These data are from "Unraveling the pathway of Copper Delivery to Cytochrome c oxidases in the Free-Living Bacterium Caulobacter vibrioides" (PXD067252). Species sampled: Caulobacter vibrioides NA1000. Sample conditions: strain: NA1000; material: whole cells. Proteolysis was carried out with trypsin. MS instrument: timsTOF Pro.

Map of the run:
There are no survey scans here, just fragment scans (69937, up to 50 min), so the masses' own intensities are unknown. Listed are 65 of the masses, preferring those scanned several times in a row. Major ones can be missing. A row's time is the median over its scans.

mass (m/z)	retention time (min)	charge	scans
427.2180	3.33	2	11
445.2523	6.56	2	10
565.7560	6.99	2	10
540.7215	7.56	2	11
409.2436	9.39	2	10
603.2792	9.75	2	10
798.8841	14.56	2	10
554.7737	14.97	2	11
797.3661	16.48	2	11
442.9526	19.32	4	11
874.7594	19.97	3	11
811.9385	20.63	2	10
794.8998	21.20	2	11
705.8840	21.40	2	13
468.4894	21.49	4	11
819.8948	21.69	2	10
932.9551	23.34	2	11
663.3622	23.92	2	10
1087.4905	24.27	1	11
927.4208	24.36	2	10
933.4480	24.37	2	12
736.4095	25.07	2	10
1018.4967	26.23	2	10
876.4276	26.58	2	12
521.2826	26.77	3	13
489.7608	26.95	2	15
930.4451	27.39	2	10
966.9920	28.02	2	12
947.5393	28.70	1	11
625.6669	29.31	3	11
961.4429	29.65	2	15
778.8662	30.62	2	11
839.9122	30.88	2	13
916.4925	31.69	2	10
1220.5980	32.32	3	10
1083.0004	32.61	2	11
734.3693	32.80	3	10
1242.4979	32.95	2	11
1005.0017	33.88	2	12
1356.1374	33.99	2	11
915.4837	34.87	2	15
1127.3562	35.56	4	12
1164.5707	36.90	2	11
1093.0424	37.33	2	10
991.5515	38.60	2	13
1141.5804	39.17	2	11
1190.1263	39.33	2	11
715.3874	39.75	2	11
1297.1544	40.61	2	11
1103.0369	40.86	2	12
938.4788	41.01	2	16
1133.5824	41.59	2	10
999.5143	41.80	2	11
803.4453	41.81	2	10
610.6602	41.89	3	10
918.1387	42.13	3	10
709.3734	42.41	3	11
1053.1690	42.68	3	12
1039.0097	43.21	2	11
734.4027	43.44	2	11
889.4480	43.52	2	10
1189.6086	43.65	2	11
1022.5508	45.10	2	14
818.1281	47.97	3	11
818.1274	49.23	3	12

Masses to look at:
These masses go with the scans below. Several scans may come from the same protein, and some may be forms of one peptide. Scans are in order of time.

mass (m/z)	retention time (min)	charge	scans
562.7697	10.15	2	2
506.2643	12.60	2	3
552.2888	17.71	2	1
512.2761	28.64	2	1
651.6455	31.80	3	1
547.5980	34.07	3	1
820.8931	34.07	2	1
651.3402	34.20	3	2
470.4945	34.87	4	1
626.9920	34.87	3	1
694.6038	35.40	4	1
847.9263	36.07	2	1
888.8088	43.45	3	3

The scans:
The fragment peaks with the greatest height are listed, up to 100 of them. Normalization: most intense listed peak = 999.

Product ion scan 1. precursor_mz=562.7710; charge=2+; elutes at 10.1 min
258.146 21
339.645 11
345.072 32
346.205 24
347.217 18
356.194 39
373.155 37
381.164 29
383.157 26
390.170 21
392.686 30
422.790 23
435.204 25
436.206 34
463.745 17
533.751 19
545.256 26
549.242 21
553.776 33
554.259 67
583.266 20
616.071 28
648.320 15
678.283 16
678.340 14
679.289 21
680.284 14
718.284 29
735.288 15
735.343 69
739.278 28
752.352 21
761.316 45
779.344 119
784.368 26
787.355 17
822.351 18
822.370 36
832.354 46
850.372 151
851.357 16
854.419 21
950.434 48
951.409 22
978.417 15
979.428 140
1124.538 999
Fragment assignments: y3 +AQK at 346.205 | b3 +RDY at 435.204 | b4 +N at 549.242 | b5 +E at 678.283 | b5++ at 339.645 | b6 +T at 779.344 | b6++ at 390.170 | b7 +A at 850.372 | b8 +Q at 978.417 | y2-NH3 at 258.146 | y8-H2O at 950.434 | y8-NH3 at 951.409 | b6-H2O at 761.316 | b6-H2O++ at 381.164 | b7-H2O at 832.354 | a7 at 822.370 | prec-H2O++ at 553.776 | prec-NH3++ at 554.259 | prec at 1124.538
Peptide candidates:
1. RDYNETAQK (prob. 0.99)

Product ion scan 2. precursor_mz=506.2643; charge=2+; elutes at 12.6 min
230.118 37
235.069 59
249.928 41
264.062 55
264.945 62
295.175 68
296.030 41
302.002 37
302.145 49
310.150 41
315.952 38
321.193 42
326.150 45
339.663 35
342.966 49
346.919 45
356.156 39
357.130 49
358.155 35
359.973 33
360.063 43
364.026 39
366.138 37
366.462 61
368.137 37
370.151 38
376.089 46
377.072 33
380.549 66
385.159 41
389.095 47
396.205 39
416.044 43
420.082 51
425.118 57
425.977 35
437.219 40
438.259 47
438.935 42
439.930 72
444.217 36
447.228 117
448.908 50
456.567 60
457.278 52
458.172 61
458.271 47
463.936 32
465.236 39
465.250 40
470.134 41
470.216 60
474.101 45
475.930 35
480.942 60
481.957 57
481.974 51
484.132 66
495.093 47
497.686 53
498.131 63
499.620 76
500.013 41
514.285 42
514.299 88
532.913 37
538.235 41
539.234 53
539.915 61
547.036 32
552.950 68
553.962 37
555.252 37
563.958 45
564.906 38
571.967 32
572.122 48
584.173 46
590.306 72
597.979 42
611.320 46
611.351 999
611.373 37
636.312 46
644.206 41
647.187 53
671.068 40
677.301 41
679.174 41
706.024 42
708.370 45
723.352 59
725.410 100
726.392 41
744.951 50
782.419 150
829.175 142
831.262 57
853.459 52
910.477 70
Fragment assignments: y5 at 457.278 | y6 +G at 514.299 | y7 +P at 611.351 | y9 +GN at 782.419 | y10 +A at 853.459 | y11 +G at 910.477 | b3 +TGA at 230.118 | b7 at 555.252 | b9 +PA at 723.352 | y8-NH3 at 708.370 | y11-NH3++ at 447.228 | b7-NH3 at 538.235 | int. PGPAAA at 465.250
Peptide candidates:
1. TGAGNPGPAAAK (prob. 0.99)

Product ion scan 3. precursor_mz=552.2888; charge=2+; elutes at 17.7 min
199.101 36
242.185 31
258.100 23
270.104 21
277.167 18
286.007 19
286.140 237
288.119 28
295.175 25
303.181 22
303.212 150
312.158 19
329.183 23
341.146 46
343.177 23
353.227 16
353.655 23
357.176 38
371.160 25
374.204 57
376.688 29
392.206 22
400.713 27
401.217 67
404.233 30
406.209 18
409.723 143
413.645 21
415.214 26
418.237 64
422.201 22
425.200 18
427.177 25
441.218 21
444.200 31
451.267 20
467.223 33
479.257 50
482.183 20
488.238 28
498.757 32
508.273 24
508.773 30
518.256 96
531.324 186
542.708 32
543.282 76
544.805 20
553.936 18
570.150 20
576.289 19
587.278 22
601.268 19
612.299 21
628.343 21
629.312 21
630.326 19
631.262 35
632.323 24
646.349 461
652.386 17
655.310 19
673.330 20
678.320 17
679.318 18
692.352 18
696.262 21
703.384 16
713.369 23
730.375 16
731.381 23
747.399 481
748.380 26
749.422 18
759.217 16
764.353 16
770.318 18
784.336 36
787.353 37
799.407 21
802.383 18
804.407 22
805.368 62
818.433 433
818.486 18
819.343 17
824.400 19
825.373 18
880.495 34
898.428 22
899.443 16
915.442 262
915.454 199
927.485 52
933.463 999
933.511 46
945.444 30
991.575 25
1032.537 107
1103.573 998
Fragment assignments: y2 +RK at 303.212 | y3 +D at 418.237 | y4 +L at 531.324 | y5 +D at 646.349 | y6 +T at 747.399 | y6++ at 374.204 | y7 +A at 818.433 | y7++ at 409.723 | y8 +D at 933.463 | y9 +V at 1032.537 | b3 +AVD at 286.140 | b4 +A at 357.176 | y3-NH3 at 401.217 | y5-H2O at 628.343 | y6-NH3 at 730.375 | y7-H2O++ at 400.713 | y8-H2O at 915.454 | a4 at 329.183 | prec-H2O++ at 543.282 | prec at 1103.573 | int. DAT at 288.119
Peptide candidates:
1. AVDATDLDRK (prob. 0.99)

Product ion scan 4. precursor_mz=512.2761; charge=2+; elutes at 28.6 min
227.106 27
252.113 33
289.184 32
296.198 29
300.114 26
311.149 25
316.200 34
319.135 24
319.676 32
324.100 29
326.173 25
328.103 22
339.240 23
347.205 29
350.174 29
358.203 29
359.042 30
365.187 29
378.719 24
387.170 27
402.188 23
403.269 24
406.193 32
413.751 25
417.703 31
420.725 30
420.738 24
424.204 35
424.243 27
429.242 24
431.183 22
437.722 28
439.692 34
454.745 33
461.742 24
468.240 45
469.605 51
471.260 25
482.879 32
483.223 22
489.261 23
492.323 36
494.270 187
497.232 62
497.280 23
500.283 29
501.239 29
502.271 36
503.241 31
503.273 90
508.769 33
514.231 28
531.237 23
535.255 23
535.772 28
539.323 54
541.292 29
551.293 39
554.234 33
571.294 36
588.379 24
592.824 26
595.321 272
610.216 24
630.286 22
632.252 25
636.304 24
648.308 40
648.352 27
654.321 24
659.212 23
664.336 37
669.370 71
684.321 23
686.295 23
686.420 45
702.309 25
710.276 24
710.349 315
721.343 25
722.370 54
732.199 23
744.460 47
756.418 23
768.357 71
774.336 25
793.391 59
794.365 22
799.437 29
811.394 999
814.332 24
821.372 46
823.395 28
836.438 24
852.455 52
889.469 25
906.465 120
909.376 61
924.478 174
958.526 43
Fragment assignments: y3 +TAR at 347.205 | y4 +F at 494.270 | y5 +T at 595.321 | y6 +D at 710.349 | y7 +T at 811.394 | y8 +L at 924.478 | y7-H2O at 793.391 | y7-NH3 at 794.365 | y8-H2O at 906.465 | b3-H2O at 296.198 | prec-H2O++ at 503.273 | int. TFT at 350.174
Peptide candidates:
1. VLTDTFTAR (prob. 0.99)

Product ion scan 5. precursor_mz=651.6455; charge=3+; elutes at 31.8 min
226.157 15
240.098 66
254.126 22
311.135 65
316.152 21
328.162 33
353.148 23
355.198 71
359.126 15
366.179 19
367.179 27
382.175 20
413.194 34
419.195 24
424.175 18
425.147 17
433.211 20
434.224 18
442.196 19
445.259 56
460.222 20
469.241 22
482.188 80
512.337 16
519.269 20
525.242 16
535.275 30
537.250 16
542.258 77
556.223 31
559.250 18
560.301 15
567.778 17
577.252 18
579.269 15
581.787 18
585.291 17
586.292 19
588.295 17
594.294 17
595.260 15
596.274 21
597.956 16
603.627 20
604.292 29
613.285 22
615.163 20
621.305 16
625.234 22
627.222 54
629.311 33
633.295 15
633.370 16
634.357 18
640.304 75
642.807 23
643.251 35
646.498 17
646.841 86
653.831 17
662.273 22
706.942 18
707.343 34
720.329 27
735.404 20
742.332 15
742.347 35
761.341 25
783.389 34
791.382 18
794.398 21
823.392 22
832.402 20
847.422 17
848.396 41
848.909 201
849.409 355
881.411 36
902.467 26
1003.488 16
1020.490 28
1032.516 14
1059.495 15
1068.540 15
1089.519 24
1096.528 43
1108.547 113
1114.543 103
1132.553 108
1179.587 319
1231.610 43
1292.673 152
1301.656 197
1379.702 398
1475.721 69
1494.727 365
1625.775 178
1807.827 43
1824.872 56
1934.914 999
Fragment assignments: y3 +NRR at 445.259 | y6 +AYD at 794.398 | y10 at 1108.547 | y11 +A at 1179.587 | y12 +I at 1292.673 | y12++ at 646.841 | y13 +S at 1379.702 | y14 +D at 1494.727 | y15 +M at 1625.775 | y16++ +A at 848.909 | y17 +Q at 1824.872 | b3 +QQA at 328.162 | y7-H2O at 847.422 | y7-NH3 at 848.396 | y8-NH3++ at 460.222 | y9-NH3 at 1020.490 | y11-NH3++ at 581.787 | y17-NH3 at 1807.827 | b2-NH3 at 240.098 | b3-NH3 at 311.135 | b5-H2O at 556.223 | b6-H2O at 643.251 | int. DSI at 316.152 | y16++ iso1 at 849.409
Peptide candidates:
1. QQAMDSIAATAAAYDNRR (prob. 0.99)

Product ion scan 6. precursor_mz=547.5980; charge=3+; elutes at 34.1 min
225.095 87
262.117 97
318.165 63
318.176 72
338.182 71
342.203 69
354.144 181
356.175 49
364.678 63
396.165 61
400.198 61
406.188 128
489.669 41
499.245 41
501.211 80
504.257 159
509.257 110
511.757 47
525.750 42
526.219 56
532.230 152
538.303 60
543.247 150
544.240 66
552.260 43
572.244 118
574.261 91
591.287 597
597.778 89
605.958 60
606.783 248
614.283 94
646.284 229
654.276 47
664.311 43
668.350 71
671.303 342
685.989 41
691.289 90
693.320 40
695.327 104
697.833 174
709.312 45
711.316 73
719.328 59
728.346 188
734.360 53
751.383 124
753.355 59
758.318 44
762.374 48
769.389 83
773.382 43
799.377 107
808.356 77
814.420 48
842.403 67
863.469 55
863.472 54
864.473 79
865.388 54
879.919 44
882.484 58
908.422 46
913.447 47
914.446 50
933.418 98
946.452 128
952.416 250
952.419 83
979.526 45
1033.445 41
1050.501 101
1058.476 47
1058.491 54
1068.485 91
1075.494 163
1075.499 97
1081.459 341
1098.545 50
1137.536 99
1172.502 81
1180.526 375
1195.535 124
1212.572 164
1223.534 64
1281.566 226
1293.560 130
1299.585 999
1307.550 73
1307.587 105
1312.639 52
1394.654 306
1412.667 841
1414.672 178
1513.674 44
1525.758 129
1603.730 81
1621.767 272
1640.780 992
Fragment assignments: y3 +NGK at 318.176 | y4 +W at 504.257 | y5 +S at 591.287 | y6 +H at 728.346 | y6++ at 364.678 | y7 +A at 799.377 | y7++ at 400.198 | y8 +F at 946.452 | y9 +E at 1075.494 | y10 +H at 1212.572 | y10++ at 606.783 | y11 +S at 1299.585 | y12 +L at 1412.667 | y13 +L at 1525.758 | y13+++ at 509.257 | b3 +DLL at 342.203 | b6 +SHE at 695.327 | b7 +F at 842.403 | b8 +A at 913.447 | b9 +H at 1050.501 | b9++ at 525.750 | b10 +S at 1137.536 | b12++ +WN at 719.328 | y5-NH3 at 574.261 | y6-NH3 at 711.316 | y9-NH3 at 1058.476 | y10-NH3 at 1195.535 | y10-H2O++ at 597.778 | y11-H2O at 1281.566 | y12-H2O at 1394.654 | y12-H2O++ at 697.833 | prec at 1640.780 | int. LSH at 338.182 | int. SHEF at 501.211 | b8 iso1 at 914.446
Peptide candidates:
1. DLLSHEFAHSWNGK (prob. 0.99)
Likely co-fragmented peptide: FNIGHVTIQVESGHGAHAC[Carbamidomethyl]R/4 at m/z 548.27, with b2 at 262.117 | y3 at 406.188 | y4 at 543.247 | y5 at 614.283 | b6 at 668.350 | y6 at 671.303 | y8 at 865.388 | b8 at 882.484 | y9 at 952.416 | y10 at 1081.459 | y11 at 1180.526

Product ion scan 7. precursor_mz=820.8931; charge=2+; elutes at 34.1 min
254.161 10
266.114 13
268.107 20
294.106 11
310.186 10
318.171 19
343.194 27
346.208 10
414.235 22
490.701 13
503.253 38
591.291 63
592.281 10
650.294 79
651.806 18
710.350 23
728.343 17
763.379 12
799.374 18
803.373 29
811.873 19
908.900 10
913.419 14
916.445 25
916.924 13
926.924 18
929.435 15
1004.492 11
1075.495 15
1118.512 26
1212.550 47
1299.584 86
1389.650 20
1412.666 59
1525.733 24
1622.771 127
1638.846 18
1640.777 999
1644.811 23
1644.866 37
The same neutral mass as scan 6, at another charge and at about the same time. The peaks in common include scan 6's y5, y6, y7, y9, y10, y11, y12 and y13.
Fragment assignments: y5 at 591.291 | y6 +H at 728.343 | y7 +A at 799.374 | y9 +EF at 1075.495 | y10 +H at 1212.550 | y11 +S at 1299.584 | y11++ at 650.294 | y12 +L at 1412.666 | y13 +L at 1525.733 | y13++ at 763.379 | y8-NH3 at 929.435 | prec at 1640.777
Peptide candidates:
1. DLLSHEFAHSWNGK (prob. 0.99)

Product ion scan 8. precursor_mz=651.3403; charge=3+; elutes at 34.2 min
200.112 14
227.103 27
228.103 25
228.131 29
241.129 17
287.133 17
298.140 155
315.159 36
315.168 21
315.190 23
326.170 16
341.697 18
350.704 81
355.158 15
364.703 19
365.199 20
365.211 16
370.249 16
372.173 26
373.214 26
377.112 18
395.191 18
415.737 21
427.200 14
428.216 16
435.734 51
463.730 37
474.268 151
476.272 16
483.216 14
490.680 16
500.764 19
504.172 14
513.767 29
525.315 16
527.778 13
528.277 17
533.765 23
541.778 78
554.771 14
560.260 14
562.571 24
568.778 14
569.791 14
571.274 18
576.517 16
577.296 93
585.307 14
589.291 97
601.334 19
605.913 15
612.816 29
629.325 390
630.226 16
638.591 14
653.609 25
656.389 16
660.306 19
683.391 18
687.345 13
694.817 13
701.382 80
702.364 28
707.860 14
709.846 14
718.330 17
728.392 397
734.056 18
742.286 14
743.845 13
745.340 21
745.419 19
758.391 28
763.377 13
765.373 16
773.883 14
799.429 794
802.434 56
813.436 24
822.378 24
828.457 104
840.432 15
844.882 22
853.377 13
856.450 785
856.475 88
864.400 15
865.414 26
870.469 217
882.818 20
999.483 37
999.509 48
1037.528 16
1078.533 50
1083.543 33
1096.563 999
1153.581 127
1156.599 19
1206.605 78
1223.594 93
Fragment assignments: y4 at 474.268 | y5 +D at 589.291 | y7 +PL at 799.429 | y8 +A at 870.469 | y8++ at 435.734 | y9 +E at 999.509 | y10 +P at 1096.563 | y11++ +Q at 612.816 | b5 at 629.325 | b5++ at 315.168 | b6 +V at 728.392 | b6++ at 364.703 | b7 +Q at 856.450 | b9++ +PE at 541.778 | b10 +A at 1153.581 | b10++ at 577.296 | y2-NH3 at 287.133 | y5-H2O at 571.274 | y11-H2O at 1206.605 | b2-NH3 at 241.129 | b10-NH3++ at 568.778 | a5 at 601.334 | a7 at 828.457 | int. PE at 227.103 | int. PEA at 298.140 | int. PLD at 326.170 | int. QPE at 355.158 | int. PEAP at 395.191 | int. RIEE at 528.277
Peptide candidates:
1. TRIEEVQPEAPLDGLER (prob. 0.99)

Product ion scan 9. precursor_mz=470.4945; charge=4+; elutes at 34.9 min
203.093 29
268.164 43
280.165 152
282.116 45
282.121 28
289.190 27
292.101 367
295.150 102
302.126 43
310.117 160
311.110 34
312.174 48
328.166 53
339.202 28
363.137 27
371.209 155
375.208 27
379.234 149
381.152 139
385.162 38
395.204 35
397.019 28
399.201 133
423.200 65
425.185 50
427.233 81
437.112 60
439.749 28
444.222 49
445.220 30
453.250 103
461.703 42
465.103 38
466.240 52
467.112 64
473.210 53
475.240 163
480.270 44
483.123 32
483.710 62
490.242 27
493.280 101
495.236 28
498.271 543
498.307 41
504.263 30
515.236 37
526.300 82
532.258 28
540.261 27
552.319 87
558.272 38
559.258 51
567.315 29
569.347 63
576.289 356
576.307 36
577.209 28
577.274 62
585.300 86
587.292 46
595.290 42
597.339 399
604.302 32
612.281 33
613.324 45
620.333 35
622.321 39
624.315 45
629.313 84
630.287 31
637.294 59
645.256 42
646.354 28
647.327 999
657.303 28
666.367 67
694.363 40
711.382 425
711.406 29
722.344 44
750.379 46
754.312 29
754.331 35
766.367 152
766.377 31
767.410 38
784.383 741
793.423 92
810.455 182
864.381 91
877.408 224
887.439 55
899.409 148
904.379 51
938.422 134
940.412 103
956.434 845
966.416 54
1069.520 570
Fragment assignments: y2 +HR at 312.174 | y3 +Y at 475.240 | y4 +T at 576.289 | y5 +A at 647.327 | y6 +H at 784.383 | y7 +D at 899.409 | y8 +G at 956.434 | y9 +I at 1069.520 | b4 at 399.201 | b5 +V at 498.271 | b6 +V at 597.339 | b7 +N at 711.382 | b8 +V at 810.455 | y2-NH3 at 295.150 | y4-H2O at 558.272 | y4-NH3 at 559.258 | y5-H2O at 629.313 | y6-H2O at 766.377 | y8-H2O at 938.422 | b7-NH3 at 694.363 | b8-NH3 at 793.423 | a4 at 371.209 | a6 at 569.347 | prec-NH3++++ at 466.240 | int. T[Dehydrated]PV at 280.165 | int. GDH at 310.117 | int. FT[Dehydrated]P at 328.166 | int. T[Dehydrated]PVV at 379.234 | int. GDHA at 381.152 | int. IGDH at 423.200 | int. FT[Dehydrated]PV at 427.233
Peptide candidates:
1. AFT[Dehydrated]PVVNVIGDHATYHR (prob. 0.80)
2. something unlisted (prob. 0.20)

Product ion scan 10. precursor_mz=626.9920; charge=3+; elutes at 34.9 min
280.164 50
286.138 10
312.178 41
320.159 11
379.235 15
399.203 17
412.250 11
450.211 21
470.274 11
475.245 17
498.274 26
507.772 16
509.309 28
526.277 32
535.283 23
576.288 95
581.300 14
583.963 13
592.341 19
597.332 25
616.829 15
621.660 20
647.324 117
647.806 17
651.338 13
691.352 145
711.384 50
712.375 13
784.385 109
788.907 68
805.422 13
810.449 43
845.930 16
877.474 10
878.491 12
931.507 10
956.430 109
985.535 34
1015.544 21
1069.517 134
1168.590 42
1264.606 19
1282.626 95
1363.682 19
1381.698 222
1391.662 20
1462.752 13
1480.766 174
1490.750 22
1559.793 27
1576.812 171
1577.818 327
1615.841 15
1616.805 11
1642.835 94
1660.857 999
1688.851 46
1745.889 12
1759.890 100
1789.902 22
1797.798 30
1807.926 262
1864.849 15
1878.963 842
Fragment assignments: y2 +HR at 312.178 | y3 +Y at 475.245 | y4 +T at 576.288 | y5 +A at 647.324 | y6 +H at 784.385 | y7++ +D at 450.211 | y8 +G at 956.430 | y9 +I at 1069.517 | y10 +V at 1168.590 | y11 +N at 1282.626 | y12 +V at 1381.698 | y12++ at 691.352 | y13 +V at 1480.766 | y14 +P at 1577.818 | y15 +T[Dehydrated] at 1660.857 | y16 +F at 1807.926 | b4 at 399.203 | b5 +V at 498.274 | b6 +V at 597.332 | b7 +N at 711.384 | b8 +V at 810.449 | b12++ at 616.829 | y11-H2O at 1264.606 | y12-H2O at 1363.682 | y13-H2O at 1462.752 | y14-H2O at 1559.793 | y15-H2O at 1642.835 | y16-H2O at 1789.902 | a5 at 470.274 | prec at 1878.963 | int. T[Dehydrated]PV at 280.164 | int. IGD at 286.138 | int. T[Dehydrated]PVV at 379.235 | int. PVVNV at 509.309
Peptide candidates:
1. AFT[Dehydrated]PVVNVIGDHATYHR (prob. 0.75)
2. something unlisted (prob. 0.25)

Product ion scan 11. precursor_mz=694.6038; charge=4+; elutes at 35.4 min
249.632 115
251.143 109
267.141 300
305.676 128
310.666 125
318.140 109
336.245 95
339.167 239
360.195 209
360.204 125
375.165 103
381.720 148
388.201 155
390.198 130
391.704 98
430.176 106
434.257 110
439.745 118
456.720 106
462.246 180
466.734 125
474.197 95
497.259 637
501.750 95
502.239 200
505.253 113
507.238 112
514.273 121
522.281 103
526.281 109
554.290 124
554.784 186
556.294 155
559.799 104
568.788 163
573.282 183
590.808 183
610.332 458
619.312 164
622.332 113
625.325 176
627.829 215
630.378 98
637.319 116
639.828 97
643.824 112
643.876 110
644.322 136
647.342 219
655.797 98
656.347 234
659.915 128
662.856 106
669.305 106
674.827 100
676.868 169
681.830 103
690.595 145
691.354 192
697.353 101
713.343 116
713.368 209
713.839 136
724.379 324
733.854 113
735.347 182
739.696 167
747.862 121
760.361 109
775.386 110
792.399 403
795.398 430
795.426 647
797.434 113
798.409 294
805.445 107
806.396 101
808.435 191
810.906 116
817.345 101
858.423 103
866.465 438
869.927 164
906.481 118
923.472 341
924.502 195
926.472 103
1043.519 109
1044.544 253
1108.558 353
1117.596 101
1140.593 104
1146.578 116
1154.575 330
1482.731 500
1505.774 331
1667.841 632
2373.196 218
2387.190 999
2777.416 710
Fragment assignments: y3 +NAR at 360.195 | y4 +H at 497.259 | y5 +L at 610.332 | y5++ at 305.676 | y6 +N at 724.379 | y7 +A at 795.426 | y8 +A at 866.465 | y9 +G at 923.472 | y9++ at 462.246 | y11 +AN at 1108.558 | y11++ at 554.784 | y14++ +PGY at 713.343 | y15 +G at 1482.731 | y16++ +L at 798.409 | b4 at 388.201 | b6 +PA at 556.294 | b10 at 1043.519 | b10++ at 522.281 | b11++ +H at 590.808 | b12++ +L at 647.342 | b16 at 1667.841 | b17++ +A at 869.927 | b19+++ +NG at 637.319 | y17-NH3++ at 858.423 | b9-H2O++ at 456.720 | a4 at 360.204 | int. GPGY at 375.165 | int. PAC[Carbamidomethyl]T at 430.176 | int. PAC[Carbamidomethyl]TLL at 656.347 | y14++ iso1 at 713.839
Peptide candidates:
1. MAGKPAC[Carbamidomethyl]TLLHLGPGYANGAANLHNAR (prob. 0.99)

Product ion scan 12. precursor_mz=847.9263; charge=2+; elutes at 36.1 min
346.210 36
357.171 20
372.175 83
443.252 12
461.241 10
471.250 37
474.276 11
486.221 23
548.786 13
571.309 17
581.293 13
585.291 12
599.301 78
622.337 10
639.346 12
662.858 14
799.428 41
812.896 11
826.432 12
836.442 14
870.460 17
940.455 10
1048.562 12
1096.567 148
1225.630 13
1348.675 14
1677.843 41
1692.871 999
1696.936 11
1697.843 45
Compared with scan 8, the neutral mass is about 257.16 Da lighter. The peaks in common include that scan's y4, y7, y8 and y10. Shifted by that mass: scan 8's b7 to 599.301 (b5 here).
Fragment assignments: y4 at 474.276 | y7 +PLD at 799.428 | y8 +A at 870.460 | y10 +PE at 1096.567 | y10++ at 548.786 | b3 +IEE at 372.175 | b4 +V at 471.250 | b5 +Q at 599.301 | b5-H2O at 581.293 | a4 at 443.252 | a5 at 571.309 | int. EEVQ at 486.221
Peptide candidates:
1. IEEVQPEAPLDGLER (prob. 0.90)

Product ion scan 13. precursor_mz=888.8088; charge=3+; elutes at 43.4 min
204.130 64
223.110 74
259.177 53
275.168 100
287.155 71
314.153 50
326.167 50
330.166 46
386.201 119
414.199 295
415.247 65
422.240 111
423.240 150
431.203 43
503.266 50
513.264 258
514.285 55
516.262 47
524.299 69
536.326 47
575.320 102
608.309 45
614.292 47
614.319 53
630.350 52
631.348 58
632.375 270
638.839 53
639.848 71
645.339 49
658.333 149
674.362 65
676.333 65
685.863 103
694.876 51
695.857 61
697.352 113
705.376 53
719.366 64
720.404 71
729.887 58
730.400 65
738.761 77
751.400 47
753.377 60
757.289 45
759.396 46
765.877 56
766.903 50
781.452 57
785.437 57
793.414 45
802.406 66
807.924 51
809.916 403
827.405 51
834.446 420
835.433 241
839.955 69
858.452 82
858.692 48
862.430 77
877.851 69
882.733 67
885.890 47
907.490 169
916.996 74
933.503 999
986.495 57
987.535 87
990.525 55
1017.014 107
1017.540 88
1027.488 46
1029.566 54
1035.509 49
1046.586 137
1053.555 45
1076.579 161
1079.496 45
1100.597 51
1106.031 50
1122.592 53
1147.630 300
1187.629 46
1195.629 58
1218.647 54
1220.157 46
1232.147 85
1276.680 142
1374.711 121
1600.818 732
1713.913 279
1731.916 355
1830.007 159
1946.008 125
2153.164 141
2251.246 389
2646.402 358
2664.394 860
Fragment assignments: y2 +GK at 204.130 | y3 +A at 275.168 | y4 +F at 422.240 | y6 +PI at 632.375 | y8 +DS at 834.446 | y9 +V at 933.503 | y10 +L at 1046.586 | y11 +T at 1147.630 | y12 +E at 1276.680 | y12++ at 638.839 | y20++ at 1076.579 | y21 +V at 2251.246 | y23++ +GQ at 1218.647 | b4 at 414.199 | b5 +V at 513.264 | b6 +T at 614.319 | b8 +TF at 862.430 | b9 +K at 990.525 | b12++ +PTT at 645.339 | b13++ +V at 694.876 | b14++ +E at 759.396 | b15++ +T at 809.916 | b16 +L at 1731.916 | b18 +VD at 1946.008 | b19++ +S at 1017.014 | b22++ +PIF at 1195.629 | y10-NH3 at 1029.566 | y14-H2O++ at 729.887 | y14-NH3++ at 730.400 | y19-NH3++ at 1017.540 | b7-H2O at 697.352 | b13-H2O++ at 685.863 | b15-H2O at 1600.818 | b16-H2O at 1713.913 | b17-NH3++ at 907.490 | a4 at 386.201 | prec at 2664.394 | int. TVE at 330.166
Peptide candidates:
1. VEGQVTTFKPTTVETLVDSPIFAGK (prob. 0.99)

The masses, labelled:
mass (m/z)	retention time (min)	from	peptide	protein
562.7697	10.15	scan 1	RDYNETAQK	LemA protein (A0A0H3CDF3)
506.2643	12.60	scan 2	TGAGNPGPAAAK	Acetolactate synthase (A0A0H3C5S6)
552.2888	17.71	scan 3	AVDATDLDRK	M61 glycyl aminopeptidase (A0A0H3CCH2)
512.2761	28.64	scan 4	VLTDTFTAR	Acetolactate synthase (A0A0H3C5S6)
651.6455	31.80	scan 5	QQAMDSIAATAAAYDNRR	M61 glycyl aminopeptidase (A0A0H3CCH2)
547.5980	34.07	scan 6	DLLSHEFAHSWNGK	M61 glycyl aminopeptidase (A0A0H3CCH2)
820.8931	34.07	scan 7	DLLSHEFAHSWNGK	M61 glycyl aminopeptidase (A0A0H3CCH2)
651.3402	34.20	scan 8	TRIEEVQPEAPLDGLER	M61 glycyl aminopeptidase (A0A0H3CCH2)
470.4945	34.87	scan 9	AFT[Dehydrated]PVVNVIGDHATYHR (uncertain)	Acetolactate synthase (A0A0H3C5S6), if the peptide is right
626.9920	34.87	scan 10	AFT[Dehydrated]PVVNVIGDHATYHR (uncertain)	Acetolactate synthase (A0A0H3C5S6), if the peptide is right
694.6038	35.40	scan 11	MAGKPAC[Carbamidomethyl]TLLHLGPGYANGAANLHNAR	Acetolactate synthase (A0A0H3C5S6)
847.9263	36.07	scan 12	IEEVQPEAPLDGLER	M61 glycyl aminopeptidase (A0A0H3CCH2)
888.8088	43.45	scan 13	VEGQVTTFKPTTVETLVDSPIFAGK	M61 glycyl aminopeptidase (A0A0H3CCH2)

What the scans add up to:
- Scans 2, 4 and 11: 3 peptides of Acetolactate synthase (CCNA_00397, A0A0H3C5S6). These scans cover residues 61-87, 227-235 and 450-461 of its 512 residues. Scans 9 and 10 may belong here too.
- Scans 3, 5, 6, 7, 8, 12 and 13: 6 peptides of M61 glycyl aminopeptidase (CCNA_03146, A0A0H3CCH2). These scans cover residues 60-69, 207-231, 328-341, 386-403 and 504-520 of its 653 residues.